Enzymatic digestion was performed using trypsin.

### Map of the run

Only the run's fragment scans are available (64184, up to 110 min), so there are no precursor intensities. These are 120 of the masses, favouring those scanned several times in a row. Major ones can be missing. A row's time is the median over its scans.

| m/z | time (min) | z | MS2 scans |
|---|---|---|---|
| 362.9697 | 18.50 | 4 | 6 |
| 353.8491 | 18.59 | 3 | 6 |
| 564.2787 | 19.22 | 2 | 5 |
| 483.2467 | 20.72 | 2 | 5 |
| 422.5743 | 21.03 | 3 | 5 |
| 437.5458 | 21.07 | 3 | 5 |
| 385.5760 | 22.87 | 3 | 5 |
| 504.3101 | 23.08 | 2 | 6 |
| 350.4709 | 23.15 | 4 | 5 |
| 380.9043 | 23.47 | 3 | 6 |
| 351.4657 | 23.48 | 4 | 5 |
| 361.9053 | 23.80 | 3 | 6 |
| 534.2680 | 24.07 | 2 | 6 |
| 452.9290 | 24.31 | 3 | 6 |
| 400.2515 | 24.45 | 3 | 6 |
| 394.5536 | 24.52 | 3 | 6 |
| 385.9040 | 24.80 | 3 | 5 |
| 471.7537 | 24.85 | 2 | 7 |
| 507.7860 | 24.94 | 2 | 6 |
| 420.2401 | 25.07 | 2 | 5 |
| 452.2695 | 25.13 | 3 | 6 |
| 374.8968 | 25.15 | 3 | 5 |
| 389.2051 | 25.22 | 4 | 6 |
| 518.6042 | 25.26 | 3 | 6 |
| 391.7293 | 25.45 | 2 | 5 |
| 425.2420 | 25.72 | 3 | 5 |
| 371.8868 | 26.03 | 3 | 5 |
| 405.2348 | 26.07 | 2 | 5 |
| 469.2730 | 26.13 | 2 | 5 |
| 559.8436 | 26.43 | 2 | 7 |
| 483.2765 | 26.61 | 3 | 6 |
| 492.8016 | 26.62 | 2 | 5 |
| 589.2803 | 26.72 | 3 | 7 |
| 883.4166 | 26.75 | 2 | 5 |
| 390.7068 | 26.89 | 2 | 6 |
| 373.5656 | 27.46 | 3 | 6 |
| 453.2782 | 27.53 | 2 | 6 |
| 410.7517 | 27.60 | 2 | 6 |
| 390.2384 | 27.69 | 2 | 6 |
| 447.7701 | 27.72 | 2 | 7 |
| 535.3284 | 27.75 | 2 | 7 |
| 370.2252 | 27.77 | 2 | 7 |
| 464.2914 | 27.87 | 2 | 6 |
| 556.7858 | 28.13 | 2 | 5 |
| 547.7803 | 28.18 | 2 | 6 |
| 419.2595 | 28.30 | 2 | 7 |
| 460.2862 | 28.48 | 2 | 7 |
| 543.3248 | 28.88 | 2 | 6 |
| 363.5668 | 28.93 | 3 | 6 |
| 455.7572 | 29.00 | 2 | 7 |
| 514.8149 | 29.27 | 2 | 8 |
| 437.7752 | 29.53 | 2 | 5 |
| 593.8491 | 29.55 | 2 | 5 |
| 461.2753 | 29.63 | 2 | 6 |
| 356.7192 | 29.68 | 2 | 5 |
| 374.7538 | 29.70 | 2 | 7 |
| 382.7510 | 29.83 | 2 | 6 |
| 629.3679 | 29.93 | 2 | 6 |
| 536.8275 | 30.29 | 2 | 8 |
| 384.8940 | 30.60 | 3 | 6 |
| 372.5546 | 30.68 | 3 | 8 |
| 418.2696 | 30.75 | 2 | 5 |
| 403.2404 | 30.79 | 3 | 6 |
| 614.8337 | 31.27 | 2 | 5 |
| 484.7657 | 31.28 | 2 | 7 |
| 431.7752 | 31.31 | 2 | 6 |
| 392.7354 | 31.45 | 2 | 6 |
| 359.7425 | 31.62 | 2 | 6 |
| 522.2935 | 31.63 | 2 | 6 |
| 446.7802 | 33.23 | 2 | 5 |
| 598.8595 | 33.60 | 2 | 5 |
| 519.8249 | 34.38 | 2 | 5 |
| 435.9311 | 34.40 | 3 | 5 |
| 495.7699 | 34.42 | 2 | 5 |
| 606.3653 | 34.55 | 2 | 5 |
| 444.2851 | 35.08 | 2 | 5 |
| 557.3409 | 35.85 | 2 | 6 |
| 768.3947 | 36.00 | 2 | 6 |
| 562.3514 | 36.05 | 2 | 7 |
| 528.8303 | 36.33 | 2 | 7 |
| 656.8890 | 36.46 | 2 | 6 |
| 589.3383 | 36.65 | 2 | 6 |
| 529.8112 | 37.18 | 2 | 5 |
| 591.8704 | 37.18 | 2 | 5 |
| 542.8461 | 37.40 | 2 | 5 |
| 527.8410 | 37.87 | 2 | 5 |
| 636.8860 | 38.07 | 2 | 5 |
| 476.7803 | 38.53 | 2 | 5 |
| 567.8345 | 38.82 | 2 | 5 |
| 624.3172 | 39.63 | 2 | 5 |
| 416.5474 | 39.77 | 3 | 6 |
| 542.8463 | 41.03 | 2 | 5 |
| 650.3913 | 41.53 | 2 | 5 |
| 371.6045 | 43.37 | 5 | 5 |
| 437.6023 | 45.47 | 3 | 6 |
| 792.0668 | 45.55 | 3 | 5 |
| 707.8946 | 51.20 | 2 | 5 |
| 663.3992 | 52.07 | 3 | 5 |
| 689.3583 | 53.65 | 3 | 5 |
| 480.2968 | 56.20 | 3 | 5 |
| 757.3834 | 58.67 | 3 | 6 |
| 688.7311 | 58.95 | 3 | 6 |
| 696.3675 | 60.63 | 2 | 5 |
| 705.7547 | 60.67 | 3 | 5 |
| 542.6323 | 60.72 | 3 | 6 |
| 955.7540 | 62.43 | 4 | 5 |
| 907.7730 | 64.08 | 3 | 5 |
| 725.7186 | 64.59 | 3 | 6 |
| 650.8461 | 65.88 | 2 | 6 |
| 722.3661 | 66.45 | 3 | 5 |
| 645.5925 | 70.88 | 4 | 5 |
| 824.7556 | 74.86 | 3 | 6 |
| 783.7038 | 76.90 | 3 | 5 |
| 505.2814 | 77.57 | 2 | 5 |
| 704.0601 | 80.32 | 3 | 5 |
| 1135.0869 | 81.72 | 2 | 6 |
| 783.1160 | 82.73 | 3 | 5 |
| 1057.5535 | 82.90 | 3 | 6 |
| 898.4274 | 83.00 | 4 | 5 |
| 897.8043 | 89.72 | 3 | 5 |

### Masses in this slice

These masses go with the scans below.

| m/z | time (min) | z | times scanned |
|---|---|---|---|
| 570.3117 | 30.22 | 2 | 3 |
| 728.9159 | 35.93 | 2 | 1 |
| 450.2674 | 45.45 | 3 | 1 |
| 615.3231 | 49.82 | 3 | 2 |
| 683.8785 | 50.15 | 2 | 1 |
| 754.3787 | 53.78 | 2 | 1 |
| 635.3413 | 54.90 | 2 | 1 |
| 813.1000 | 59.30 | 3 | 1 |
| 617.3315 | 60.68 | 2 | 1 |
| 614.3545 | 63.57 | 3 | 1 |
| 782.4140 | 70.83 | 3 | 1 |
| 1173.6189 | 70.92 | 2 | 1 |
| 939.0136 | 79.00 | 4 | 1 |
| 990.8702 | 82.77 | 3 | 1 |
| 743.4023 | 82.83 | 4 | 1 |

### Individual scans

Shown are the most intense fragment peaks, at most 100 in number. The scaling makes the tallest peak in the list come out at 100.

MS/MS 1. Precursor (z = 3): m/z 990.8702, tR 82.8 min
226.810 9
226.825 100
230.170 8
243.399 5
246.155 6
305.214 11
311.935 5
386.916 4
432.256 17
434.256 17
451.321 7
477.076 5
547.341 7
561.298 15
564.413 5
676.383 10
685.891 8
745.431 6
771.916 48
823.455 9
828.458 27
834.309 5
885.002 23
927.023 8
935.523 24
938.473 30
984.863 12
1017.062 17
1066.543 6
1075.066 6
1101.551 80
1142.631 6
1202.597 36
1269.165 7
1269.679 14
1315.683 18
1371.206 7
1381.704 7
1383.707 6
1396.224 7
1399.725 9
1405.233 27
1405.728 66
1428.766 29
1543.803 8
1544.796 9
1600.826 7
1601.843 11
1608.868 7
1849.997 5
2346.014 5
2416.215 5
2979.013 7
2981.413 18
Leading candidate: [TMTpro]-ELEFDK[TMTpro]GDLLTPSNLEESVAR, 99%
Identified fragments:
- y10, 1101.551
- b8++, 771.916
- y11, 1202.597
- b5, 938.473
- y13, 1428.766
- b9++, 828.458
- b11++, 935.523
- b10++, 885.002
- y12, 1315.683
- y16++, 1017.062
- b1, 434.256
- y4, 432.256
- y5, 561.298
- prec-H2O+++, 984.863
- y15 13C, 1601.843
- cleaved tag, 305.214
- b3, 676.383
- b4, 823.455
- y14 13C, 1544.796
- y14, 1543.803
- b6++, 685.891
- b2, 547.341
- y20++, 1269.165
- y15, 1600.826
- y2, 246.155

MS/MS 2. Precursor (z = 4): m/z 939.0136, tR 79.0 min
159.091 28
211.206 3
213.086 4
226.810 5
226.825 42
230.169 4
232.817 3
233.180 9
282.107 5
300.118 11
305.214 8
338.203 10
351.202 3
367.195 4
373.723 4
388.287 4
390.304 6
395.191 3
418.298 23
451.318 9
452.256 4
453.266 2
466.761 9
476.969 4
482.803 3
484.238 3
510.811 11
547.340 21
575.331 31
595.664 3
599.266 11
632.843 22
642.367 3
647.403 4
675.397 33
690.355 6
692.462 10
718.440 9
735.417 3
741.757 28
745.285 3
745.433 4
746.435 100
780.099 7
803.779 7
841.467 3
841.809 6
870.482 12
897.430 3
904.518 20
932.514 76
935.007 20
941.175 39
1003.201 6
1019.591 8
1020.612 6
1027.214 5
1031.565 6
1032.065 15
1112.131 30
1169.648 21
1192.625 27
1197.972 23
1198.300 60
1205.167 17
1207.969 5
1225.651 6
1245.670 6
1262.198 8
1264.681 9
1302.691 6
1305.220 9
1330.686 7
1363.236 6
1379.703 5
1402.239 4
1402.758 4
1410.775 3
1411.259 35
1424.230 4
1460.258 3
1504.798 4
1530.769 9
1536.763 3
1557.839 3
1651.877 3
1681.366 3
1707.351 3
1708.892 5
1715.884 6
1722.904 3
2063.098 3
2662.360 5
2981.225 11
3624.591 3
Leading candidate: [TMTpro]-LEQAWPDSLADGQLIK[TMTpro]DDEGRDQLK[TMTpro], 99%
Identified fragments:
- b4, 746.435
- b5, 932.514
- y20+++, 941.175
- y20++, 1411.259
- b3, 675.397
- y7++, 575.331
- y14++, 1112.131
- immonium W, 159.091
- y14+++, 741.757
- b1, 418.298
- y8++, 632.843
- y15++, 1169.648
- b2, 547.340
- a5, 904.518
- y16++, 1205.167
- y18+++, 870.482
- y6++, 510.811
- int(PDSLAD), 599.266
- int(PDS), 300.118
- y3, 692.462
- y1, 451.318
- a4, 718.440
- b11, 1530.769
- y8, 1264.681
- y18++, 1305.220
- y12++, 1019.591
- cleaved tag, 305.214
- y15+++, 780.099
- y16+++, 803.779
- y17+++ 13C, 841.809
- b18++, 1302.691
- y9++, 690.355
- y21+++, 1003.201
- a1, 390.304
- y6, 1020.612
- y9, 1379.703
- int(PDS-H2O), 282.107
- y20-NH3++, 1402.758
- int(PD), 213.086
- a3, 647.403
- y17+++, 841.467
- int(PDSLA), 484.238
- y11+++, 642.367

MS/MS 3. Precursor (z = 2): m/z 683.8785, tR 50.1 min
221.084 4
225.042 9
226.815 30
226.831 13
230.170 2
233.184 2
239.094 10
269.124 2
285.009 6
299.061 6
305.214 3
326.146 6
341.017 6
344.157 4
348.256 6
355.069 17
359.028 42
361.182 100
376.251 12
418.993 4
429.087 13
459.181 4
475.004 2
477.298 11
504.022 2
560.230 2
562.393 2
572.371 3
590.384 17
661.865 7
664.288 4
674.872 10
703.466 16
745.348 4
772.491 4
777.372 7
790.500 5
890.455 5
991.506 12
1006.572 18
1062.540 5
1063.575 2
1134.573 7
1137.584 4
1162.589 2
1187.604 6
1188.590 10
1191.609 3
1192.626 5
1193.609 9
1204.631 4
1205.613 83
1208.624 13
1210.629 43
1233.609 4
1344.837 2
Leading candidate: [TMTpro]-ATILSTDGER, 99%
Identified fragments:
- y3, 361.182
- b7, 1006.572
- b3, 590.384
- b4, 703.466
- b1, 376.251
- y9, 991.506
- b2, 477.298
- prec-H2O++, 674.872
- y7, 777.372
- a1, 348.256
- b5, 790.500
- b9, 1192.626
- y8, 890.455
- y6, 664.288
- y4-NH3, 459.181
- b5-H2O, 772.491
- y3-NH3, 344.157
- b3-H2O, 572.371
- cleaved tag, 305.214
- y5-NH3, 560.230

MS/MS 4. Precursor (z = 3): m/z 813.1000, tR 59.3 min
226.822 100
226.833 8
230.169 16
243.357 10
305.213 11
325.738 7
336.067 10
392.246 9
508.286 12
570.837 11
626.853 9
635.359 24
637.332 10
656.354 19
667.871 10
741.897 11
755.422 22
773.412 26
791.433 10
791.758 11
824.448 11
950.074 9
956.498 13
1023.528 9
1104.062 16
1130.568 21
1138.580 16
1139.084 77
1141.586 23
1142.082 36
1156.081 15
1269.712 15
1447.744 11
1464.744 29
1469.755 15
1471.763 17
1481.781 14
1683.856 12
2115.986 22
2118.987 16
Leading candidate: [TMTpro]-STYVSNPDEAK[TMTpro]EYLGR, 99%
Identified fragments:
- y10-NH3, 1464.744
- y8++, 635.359
- b4, 755.422
- b3, 656.354
- y8, 1269.712
- y10, 1481.781
- b6, 956.498
- y4, 508.286
- y7++, 570.837
- b5-H2O, 824.448
- cleaved tag, 305.213
- y5, 637.332
- y15++, 1023.528
- y8-NH3++, 626.853
- b1, 392.246

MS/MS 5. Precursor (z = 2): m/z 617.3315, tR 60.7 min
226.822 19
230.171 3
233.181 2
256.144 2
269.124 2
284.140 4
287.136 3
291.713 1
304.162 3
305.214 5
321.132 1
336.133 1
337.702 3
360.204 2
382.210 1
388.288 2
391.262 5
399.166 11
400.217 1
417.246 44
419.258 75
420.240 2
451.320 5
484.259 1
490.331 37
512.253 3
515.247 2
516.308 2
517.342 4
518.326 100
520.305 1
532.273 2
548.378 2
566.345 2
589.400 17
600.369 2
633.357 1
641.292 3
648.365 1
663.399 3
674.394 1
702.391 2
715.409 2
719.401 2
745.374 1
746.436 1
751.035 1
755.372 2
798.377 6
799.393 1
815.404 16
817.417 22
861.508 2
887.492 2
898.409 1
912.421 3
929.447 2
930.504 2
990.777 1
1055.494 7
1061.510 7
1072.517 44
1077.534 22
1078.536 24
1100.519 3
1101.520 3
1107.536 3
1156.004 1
Leading candidate: [TMTpro]-NPWDLER, 95%
Identified fragments:
- b1, 419.258
- y3, 417.246
- b4, 817.417
- y6, 815.404
- int(PWD), 399.166
- y6-NH3, 798.377
- cleaved tag, 305.214
- a1, 391.262
- int(PWDLE), 641.292
- y2-NH3, 287.136
- y2, 304.162
- int(PWDL), 512.253
- b3, 702.391
- b5, 930.504
- b2, 516.308
- y4, 532.273
- y4-NH3, 515.247
- a3, 674.394
- y3-NH3, 400.217

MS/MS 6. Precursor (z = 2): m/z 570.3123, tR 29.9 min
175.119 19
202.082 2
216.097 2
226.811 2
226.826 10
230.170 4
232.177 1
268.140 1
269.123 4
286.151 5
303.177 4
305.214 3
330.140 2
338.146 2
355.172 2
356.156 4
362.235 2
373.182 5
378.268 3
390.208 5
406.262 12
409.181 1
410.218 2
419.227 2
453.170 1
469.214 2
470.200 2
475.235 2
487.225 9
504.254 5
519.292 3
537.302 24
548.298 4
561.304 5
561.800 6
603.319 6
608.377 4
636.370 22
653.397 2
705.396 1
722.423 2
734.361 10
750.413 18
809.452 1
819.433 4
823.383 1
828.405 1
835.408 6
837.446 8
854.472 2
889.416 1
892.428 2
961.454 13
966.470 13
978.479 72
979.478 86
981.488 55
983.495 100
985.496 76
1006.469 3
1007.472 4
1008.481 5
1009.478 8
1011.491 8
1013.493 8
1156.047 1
Leading candidate: [TMTpro]-TMVNSQR, 99%
Identified fragments:
- b2, 537.302
- b3, 636.370
- y1, 175.119
- b4, 750.413
- b1, 406.262
- y6, 734.361
- y4-NH3, 487.225
- b5, 837.446
- y5, 603.319
- prec-NH3++, 561.800
- y3-NH3, 373.182
- y2-NH3, 286.151
- y4, 504.254
- prec-H2O++, 561.304
- y3, 390.208
- a3, 608.377
- y2, 303.177
- b5-H2O, 819.433
- b2-H2O, 519.292
- cleaved tag, 305.214
- a1, 378.268
- a4, 722.423
- int(NSQ), 330.140
- a5, 809.452

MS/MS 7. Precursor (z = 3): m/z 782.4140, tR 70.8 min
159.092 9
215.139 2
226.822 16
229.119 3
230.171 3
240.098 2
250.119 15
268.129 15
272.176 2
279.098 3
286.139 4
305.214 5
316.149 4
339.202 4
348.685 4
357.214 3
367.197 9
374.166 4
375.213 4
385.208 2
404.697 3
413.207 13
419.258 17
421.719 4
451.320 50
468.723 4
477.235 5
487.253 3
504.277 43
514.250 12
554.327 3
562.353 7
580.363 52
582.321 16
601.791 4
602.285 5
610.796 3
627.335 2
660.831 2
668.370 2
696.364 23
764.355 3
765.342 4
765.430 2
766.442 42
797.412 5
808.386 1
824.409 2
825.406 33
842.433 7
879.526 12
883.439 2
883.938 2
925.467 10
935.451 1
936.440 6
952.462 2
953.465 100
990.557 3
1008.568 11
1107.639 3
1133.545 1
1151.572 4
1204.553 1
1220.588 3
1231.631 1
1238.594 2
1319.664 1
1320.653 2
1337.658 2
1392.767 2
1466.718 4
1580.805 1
Leading candidate: [TMTpro]-NYNEQPTSVELWEK[TMTpro], 99%
Identified fragments:
- b5, 953.465
- y2, 580.363
- y1, 451.320
- y3, 766.442
- b4, 825.406
- b3, 696.364
- b1, 419.258
- b2, 582.321
- int(PTS-H2O), 268.129
- y4, 879.526
- int(PTSVE), 514.250
- y5, 1008.568
- a5, 925.467
- immonium W, 159.092
- y2-H2O, 562.353
- b5-NH3, 936.440
- cleaved tag, 305.214
- a4, 797.412
- int(PTS), 286.139
- b7, 1151.572
- int(SVE), 316.149
- y3-NH3++, 375.213
- b10, 1466.718
- b8-H2O, 1220.588
- y6++, 554.327
- y5-H2O, 990.557
- int(VE), 229.119
- y6, 1107.639
- int(PTSV), 385.208
- int(PTSVEL), 627.335
- y9, 1392.767
- b8, 1238.594
- a3, 668.370
- b9, 1337.658
- b5-H2O, 935.451
- b9-H2O, 1319.664
- b7-H2O, 1133.545
- b4-NH3, 808.386

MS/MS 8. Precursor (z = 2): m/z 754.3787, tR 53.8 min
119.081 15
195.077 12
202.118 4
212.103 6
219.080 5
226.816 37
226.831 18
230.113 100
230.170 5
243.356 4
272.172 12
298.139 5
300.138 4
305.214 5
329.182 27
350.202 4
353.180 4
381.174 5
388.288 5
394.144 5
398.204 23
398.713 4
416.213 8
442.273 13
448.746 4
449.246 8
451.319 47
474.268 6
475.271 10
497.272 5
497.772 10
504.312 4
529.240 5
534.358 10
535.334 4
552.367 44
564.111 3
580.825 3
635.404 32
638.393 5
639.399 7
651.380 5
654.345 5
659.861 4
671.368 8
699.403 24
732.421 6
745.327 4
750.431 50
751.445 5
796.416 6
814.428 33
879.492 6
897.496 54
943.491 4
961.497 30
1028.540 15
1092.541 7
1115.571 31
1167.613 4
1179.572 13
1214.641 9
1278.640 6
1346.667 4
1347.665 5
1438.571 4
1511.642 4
Leading candidate: TQVSMFDM[Oxidation]TK[TMTpro], 99%
Identified fragments:
- b2, 230.113
- y5-CH4SO, 897.496
- y4-CH4SO, 750.431
- y1, 451.319
- y2, 552.367
- y4, 814.428
- y3-CH4SO, 635.404
- y7-CH4SO, 1115.571
- y5, 961.497
- b3, 329.182
- y3, 699.403
- b4-H2O, 398.204
- y6-CH4SO, 1028.540
- y7, 1179.572
- y2-H2O, 534.358
- y8-CH4SO, 1214.641
- b4, 416.213
- y6, 1092.541
- y4-H2O, 796.416
- b2-H2O, 212.103
- y8, 1278.640
- int(SM), 219.080
- int(MFD), 394.144
- cleaved tag, 305.214
- b5-H2O, 529.240
- a2, 202.118
- y5-H2O, 943.491

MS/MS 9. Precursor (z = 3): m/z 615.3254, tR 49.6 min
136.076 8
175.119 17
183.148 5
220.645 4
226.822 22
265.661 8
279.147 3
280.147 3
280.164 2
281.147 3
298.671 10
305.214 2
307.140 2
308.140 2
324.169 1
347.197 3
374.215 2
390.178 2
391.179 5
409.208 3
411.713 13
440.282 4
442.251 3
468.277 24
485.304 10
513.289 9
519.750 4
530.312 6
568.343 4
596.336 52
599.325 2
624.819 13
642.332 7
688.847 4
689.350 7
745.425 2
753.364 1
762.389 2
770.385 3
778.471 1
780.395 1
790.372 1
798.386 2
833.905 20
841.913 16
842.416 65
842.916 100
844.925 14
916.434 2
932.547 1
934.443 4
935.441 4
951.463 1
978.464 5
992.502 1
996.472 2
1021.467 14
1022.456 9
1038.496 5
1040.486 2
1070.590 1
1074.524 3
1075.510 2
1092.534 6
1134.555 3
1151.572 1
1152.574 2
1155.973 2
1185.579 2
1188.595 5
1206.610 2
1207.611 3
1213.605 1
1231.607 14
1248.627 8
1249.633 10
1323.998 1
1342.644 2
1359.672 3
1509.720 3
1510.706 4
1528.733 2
Leading candidate: [TMTpro]-YQPLSEYEAQRR, 98%
Identified fragments:
- b2, 596.336
- b1, 468.277
- y1, 175.119
- y8-NH3, 1021.467
- y10-NH3, 1231.607
- y10++, 624.819
- y6++, 411.713
- y10 13C, 1249.633
- y4-NH3, 513.289
- y10, 1248.627
- y4++, 265.661
- immonium Y, 136.076
- y11++ 13C, 689.350
- y5-NH3, 642.332
- y4, 530.312
- y8, 1038.496
- y7-NH3 13C, 935.441
- y11++, 688.847
- a2, 568.343
- y7-NH3, 934.443
- a1, 440.282
- y8++, 519.750
- y3-NH3, 442.251
- y11-NH3, 1359.672
- y9-NH3, 1134.555
- cleaved tag, 305.214
- y9 13C, 1152.574
- y7, 951.463
- y9, 1151.572

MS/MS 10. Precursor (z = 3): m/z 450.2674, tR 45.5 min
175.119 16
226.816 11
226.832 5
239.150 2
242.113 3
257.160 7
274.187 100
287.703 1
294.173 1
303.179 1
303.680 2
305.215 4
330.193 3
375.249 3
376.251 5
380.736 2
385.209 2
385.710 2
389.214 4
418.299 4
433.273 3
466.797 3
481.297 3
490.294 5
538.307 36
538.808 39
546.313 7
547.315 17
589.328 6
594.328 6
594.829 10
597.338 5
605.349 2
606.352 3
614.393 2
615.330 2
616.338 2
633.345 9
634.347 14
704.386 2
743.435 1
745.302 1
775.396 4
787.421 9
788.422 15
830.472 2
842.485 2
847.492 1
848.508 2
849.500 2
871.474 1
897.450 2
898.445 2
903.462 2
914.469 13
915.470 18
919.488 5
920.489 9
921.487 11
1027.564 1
Leading candidate: [TMTpro]-LRGESLDVR, 99%
Identified fragments:
- y2, 274.187
- b7++ 13C, 538.808
- b7++, 538.307
- y1, 175.119
- y8-NH3, 914.469
- y2-NH3, 257.160
- y5, 589.328
- y7, 775.396
- cleaved tag, 305.215
- y3, 389.214
- b1, 418.299
- b3-NH3, 614.393
- b4++, 380.736
- b5-NH3, 830.472
- b4-NH3, 743.435
- b2++, 287.703
- b5, 847.492

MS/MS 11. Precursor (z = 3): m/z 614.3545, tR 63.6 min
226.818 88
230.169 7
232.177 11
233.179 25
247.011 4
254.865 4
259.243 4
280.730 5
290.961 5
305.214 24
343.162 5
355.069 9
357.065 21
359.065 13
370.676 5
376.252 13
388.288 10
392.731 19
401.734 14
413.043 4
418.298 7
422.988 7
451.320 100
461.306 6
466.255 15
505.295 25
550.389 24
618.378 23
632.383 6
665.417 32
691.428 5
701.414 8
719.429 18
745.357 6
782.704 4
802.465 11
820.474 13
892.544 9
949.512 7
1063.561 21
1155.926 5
Leading candidate: [TMTpro]-AELTTEGGLDVK[TMTpro], 99%
Identified fragments:
- y1, 451.320
- y3, 665.417
- b2, 505.295
- cleaved tag, 305.214
- y2, 550.389
- b3, 618.378
- b8, 1063.561
- b4, 719.429
- b5, 820.474
- b1, 376.252
- b5-H2O, 802.465
- y6, 892.544
- b4-H2O, 701.414
- b6, 949.512
- a4, 691.428
- int(GGLD), 343.162

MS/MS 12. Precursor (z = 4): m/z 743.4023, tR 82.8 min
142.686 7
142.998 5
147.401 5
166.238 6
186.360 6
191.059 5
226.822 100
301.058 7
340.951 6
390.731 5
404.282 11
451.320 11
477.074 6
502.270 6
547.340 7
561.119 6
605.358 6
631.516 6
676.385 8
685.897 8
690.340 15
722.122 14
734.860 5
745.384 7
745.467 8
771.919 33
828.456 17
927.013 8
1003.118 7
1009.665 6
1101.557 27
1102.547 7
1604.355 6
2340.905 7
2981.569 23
Same neutral mass as scan 1, at another charge and at about the same time. The peaks in common include that scan's b2, b3, b6++, b8++, b9++ and y10.
Leading candidate: [TMTpro]-ELEFDK[TMTpro]GDLLTPSNLEESVAR, 90%
Identified fragments:
- b8++, 771.919
- y10, 1101.557
- b9++, 828.456
- y6, 690.340
- b3, 676.385
- b11-NH3++, 927.013
- b6++, 685.897
- b2, 547.340
- int(DK[TMTpro]G), 605.358

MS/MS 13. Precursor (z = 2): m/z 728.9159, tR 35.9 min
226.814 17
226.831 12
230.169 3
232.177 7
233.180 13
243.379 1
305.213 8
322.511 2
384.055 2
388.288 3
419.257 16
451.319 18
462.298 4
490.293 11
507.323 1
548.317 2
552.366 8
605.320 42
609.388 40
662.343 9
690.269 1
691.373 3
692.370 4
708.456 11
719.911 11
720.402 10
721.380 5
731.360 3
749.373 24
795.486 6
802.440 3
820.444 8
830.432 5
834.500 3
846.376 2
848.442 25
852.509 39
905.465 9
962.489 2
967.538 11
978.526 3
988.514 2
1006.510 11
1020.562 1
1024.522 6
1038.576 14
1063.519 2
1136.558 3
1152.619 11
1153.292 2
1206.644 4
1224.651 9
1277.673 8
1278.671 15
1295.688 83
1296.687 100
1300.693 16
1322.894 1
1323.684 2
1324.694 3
Leading candidate: [TMTpro]-NADGSVGTK[TMTpro], 99%
Identified fragments:
- b3, 605.320
- y3, 609.388
- y6, 852.509
- b6, 848.442
- b5, 749.373
- y1, 451.319
- b1, 419.257
- y8, 1038.576
- b8, 1006.510
- b2, 490.293
- prec-H2O++, 719.911
- y7, 967.538
- y4, 708.456
- prec-NH3++, 720.402
- b7, 905.465
- b4, 662.343
- y2, 552.366
- a6, 820.444
- cleaved tag, 305.213
- y5, 795.486
- a5, 721.380
- b6-H2O, 830.432
- a2, 462.298
- b5-H2O, 731.360
- y6-H2O, 834.500
- y8-H2O, 1020.562

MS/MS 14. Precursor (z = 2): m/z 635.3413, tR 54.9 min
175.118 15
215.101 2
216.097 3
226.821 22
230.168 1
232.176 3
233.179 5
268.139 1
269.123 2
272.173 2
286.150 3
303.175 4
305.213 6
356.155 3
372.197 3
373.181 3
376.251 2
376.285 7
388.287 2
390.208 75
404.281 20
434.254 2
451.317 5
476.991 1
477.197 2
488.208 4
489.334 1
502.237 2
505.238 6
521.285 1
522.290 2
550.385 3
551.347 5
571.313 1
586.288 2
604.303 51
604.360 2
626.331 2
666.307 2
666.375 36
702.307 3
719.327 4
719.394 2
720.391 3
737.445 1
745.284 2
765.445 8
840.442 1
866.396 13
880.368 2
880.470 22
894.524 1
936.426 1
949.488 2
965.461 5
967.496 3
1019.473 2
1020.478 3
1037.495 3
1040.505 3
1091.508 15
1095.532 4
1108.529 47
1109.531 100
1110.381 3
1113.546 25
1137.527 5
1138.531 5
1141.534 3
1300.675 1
Leading candidate: [TMTpro]-VFDVDSQR, 99%
Identified fragments:
- y3, 390.208
- y5, 604.303
- b3, 666.375
- b5, 880.470
- b1, 404.281
- y1, 175.118
- y7, 866.396
- b4, 765.445
- a1, 376.285
- cleaved tag, 305.213
- y4, 505.238
- b2, 551.347
- y4-NH3, 488.208
- y6, 719.327
- y2, 303.175
- y3-NH3, 373.181
- b6, 967.496
- int(SQ), 216.097
- y3-H2O, 372.197
- y2-NH3, 286.150
- y6-NH3, 702.307
- prec-H2O++, 626.331
- y5-H2O, 586.288
- int(FDVD), 477.197
- int(DV), 215.101
- b6-H2O, 949.488
- a4, 737.445

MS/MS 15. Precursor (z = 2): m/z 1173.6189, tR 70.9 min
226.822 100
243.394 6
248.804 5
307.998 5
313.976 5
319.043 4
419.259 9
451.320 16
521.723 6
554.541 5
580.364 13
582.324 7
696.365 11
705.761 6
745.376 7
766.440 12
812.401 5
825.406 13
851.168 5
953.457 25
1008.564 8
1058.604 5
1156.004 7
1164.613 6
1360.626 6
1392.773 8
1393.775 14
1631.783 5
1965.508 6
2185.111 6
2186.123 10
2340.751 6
Leading candidate: [TMTpro]-NYNEQPTSVELWEK[TMTpro] via the M+1 peak, 99%
Identified fragments:
- b5, 953.457
- y1, 451.320
- y9 13C, 1393.775
- b4, 825.406
- y2, 580.364
- y3, 766.440
- b3, 696.365
- b1, 419.259
- y9, 1392.773
- y5, 1008.564
- b2, 582.324
- prec-NH3++, 1164.613

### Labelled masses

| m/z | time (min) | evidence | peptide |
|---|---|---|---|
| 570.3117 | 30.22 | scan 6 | [TMTpro]-TMVNSQR |
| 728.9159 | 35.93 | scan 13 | [TMTpro]-NADGSVGTK[TMTpro] |
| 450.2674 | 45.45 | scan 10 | [TMTpro]-LRGESLDVR |
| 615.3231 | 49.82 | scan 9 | [TMTpro]-YQPLSEYEAQRR |
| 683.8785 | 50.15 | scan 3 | [TMTpro]-ATILSTDGER |
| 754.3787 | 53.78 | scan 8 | TQVSMFDM[Oxidation]TK[TMTpro] |
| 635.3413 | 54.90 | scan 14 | [TMTpro]-VFDVDSQR |
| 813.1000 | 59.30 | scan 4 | [TMTpro]-STYVSNPDEAK[TMTpro]EYLGR |
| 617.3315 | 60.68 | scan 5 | [TMTpro]-NPWDLER |
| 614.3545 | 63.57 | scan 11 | [TMTpro]-AELTTEGGLDVK[TMTpro] |
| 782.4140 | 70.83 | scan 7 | [TMTpro]-NYNEQPTSVELWEK[TMTpro] |
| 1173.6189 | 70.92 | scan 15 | [TMTpro]-NYNEQPTSVELWEK[TMTpro] via the M+1 peak |
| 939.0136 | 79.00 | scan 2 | [TMTpro]-LEQAWPDSLADGQLIK[TMTpro]DDEGRDQLK[TMTpro] |
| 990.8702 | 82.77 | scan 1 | [TMTpro]-ELEFDK[TMTpro]GDLLTPSNLEESVAR |
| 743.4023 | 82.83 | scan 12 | [TMTpro]-ELEFDK[TMTpro]GDLLTPSNLEESVAR |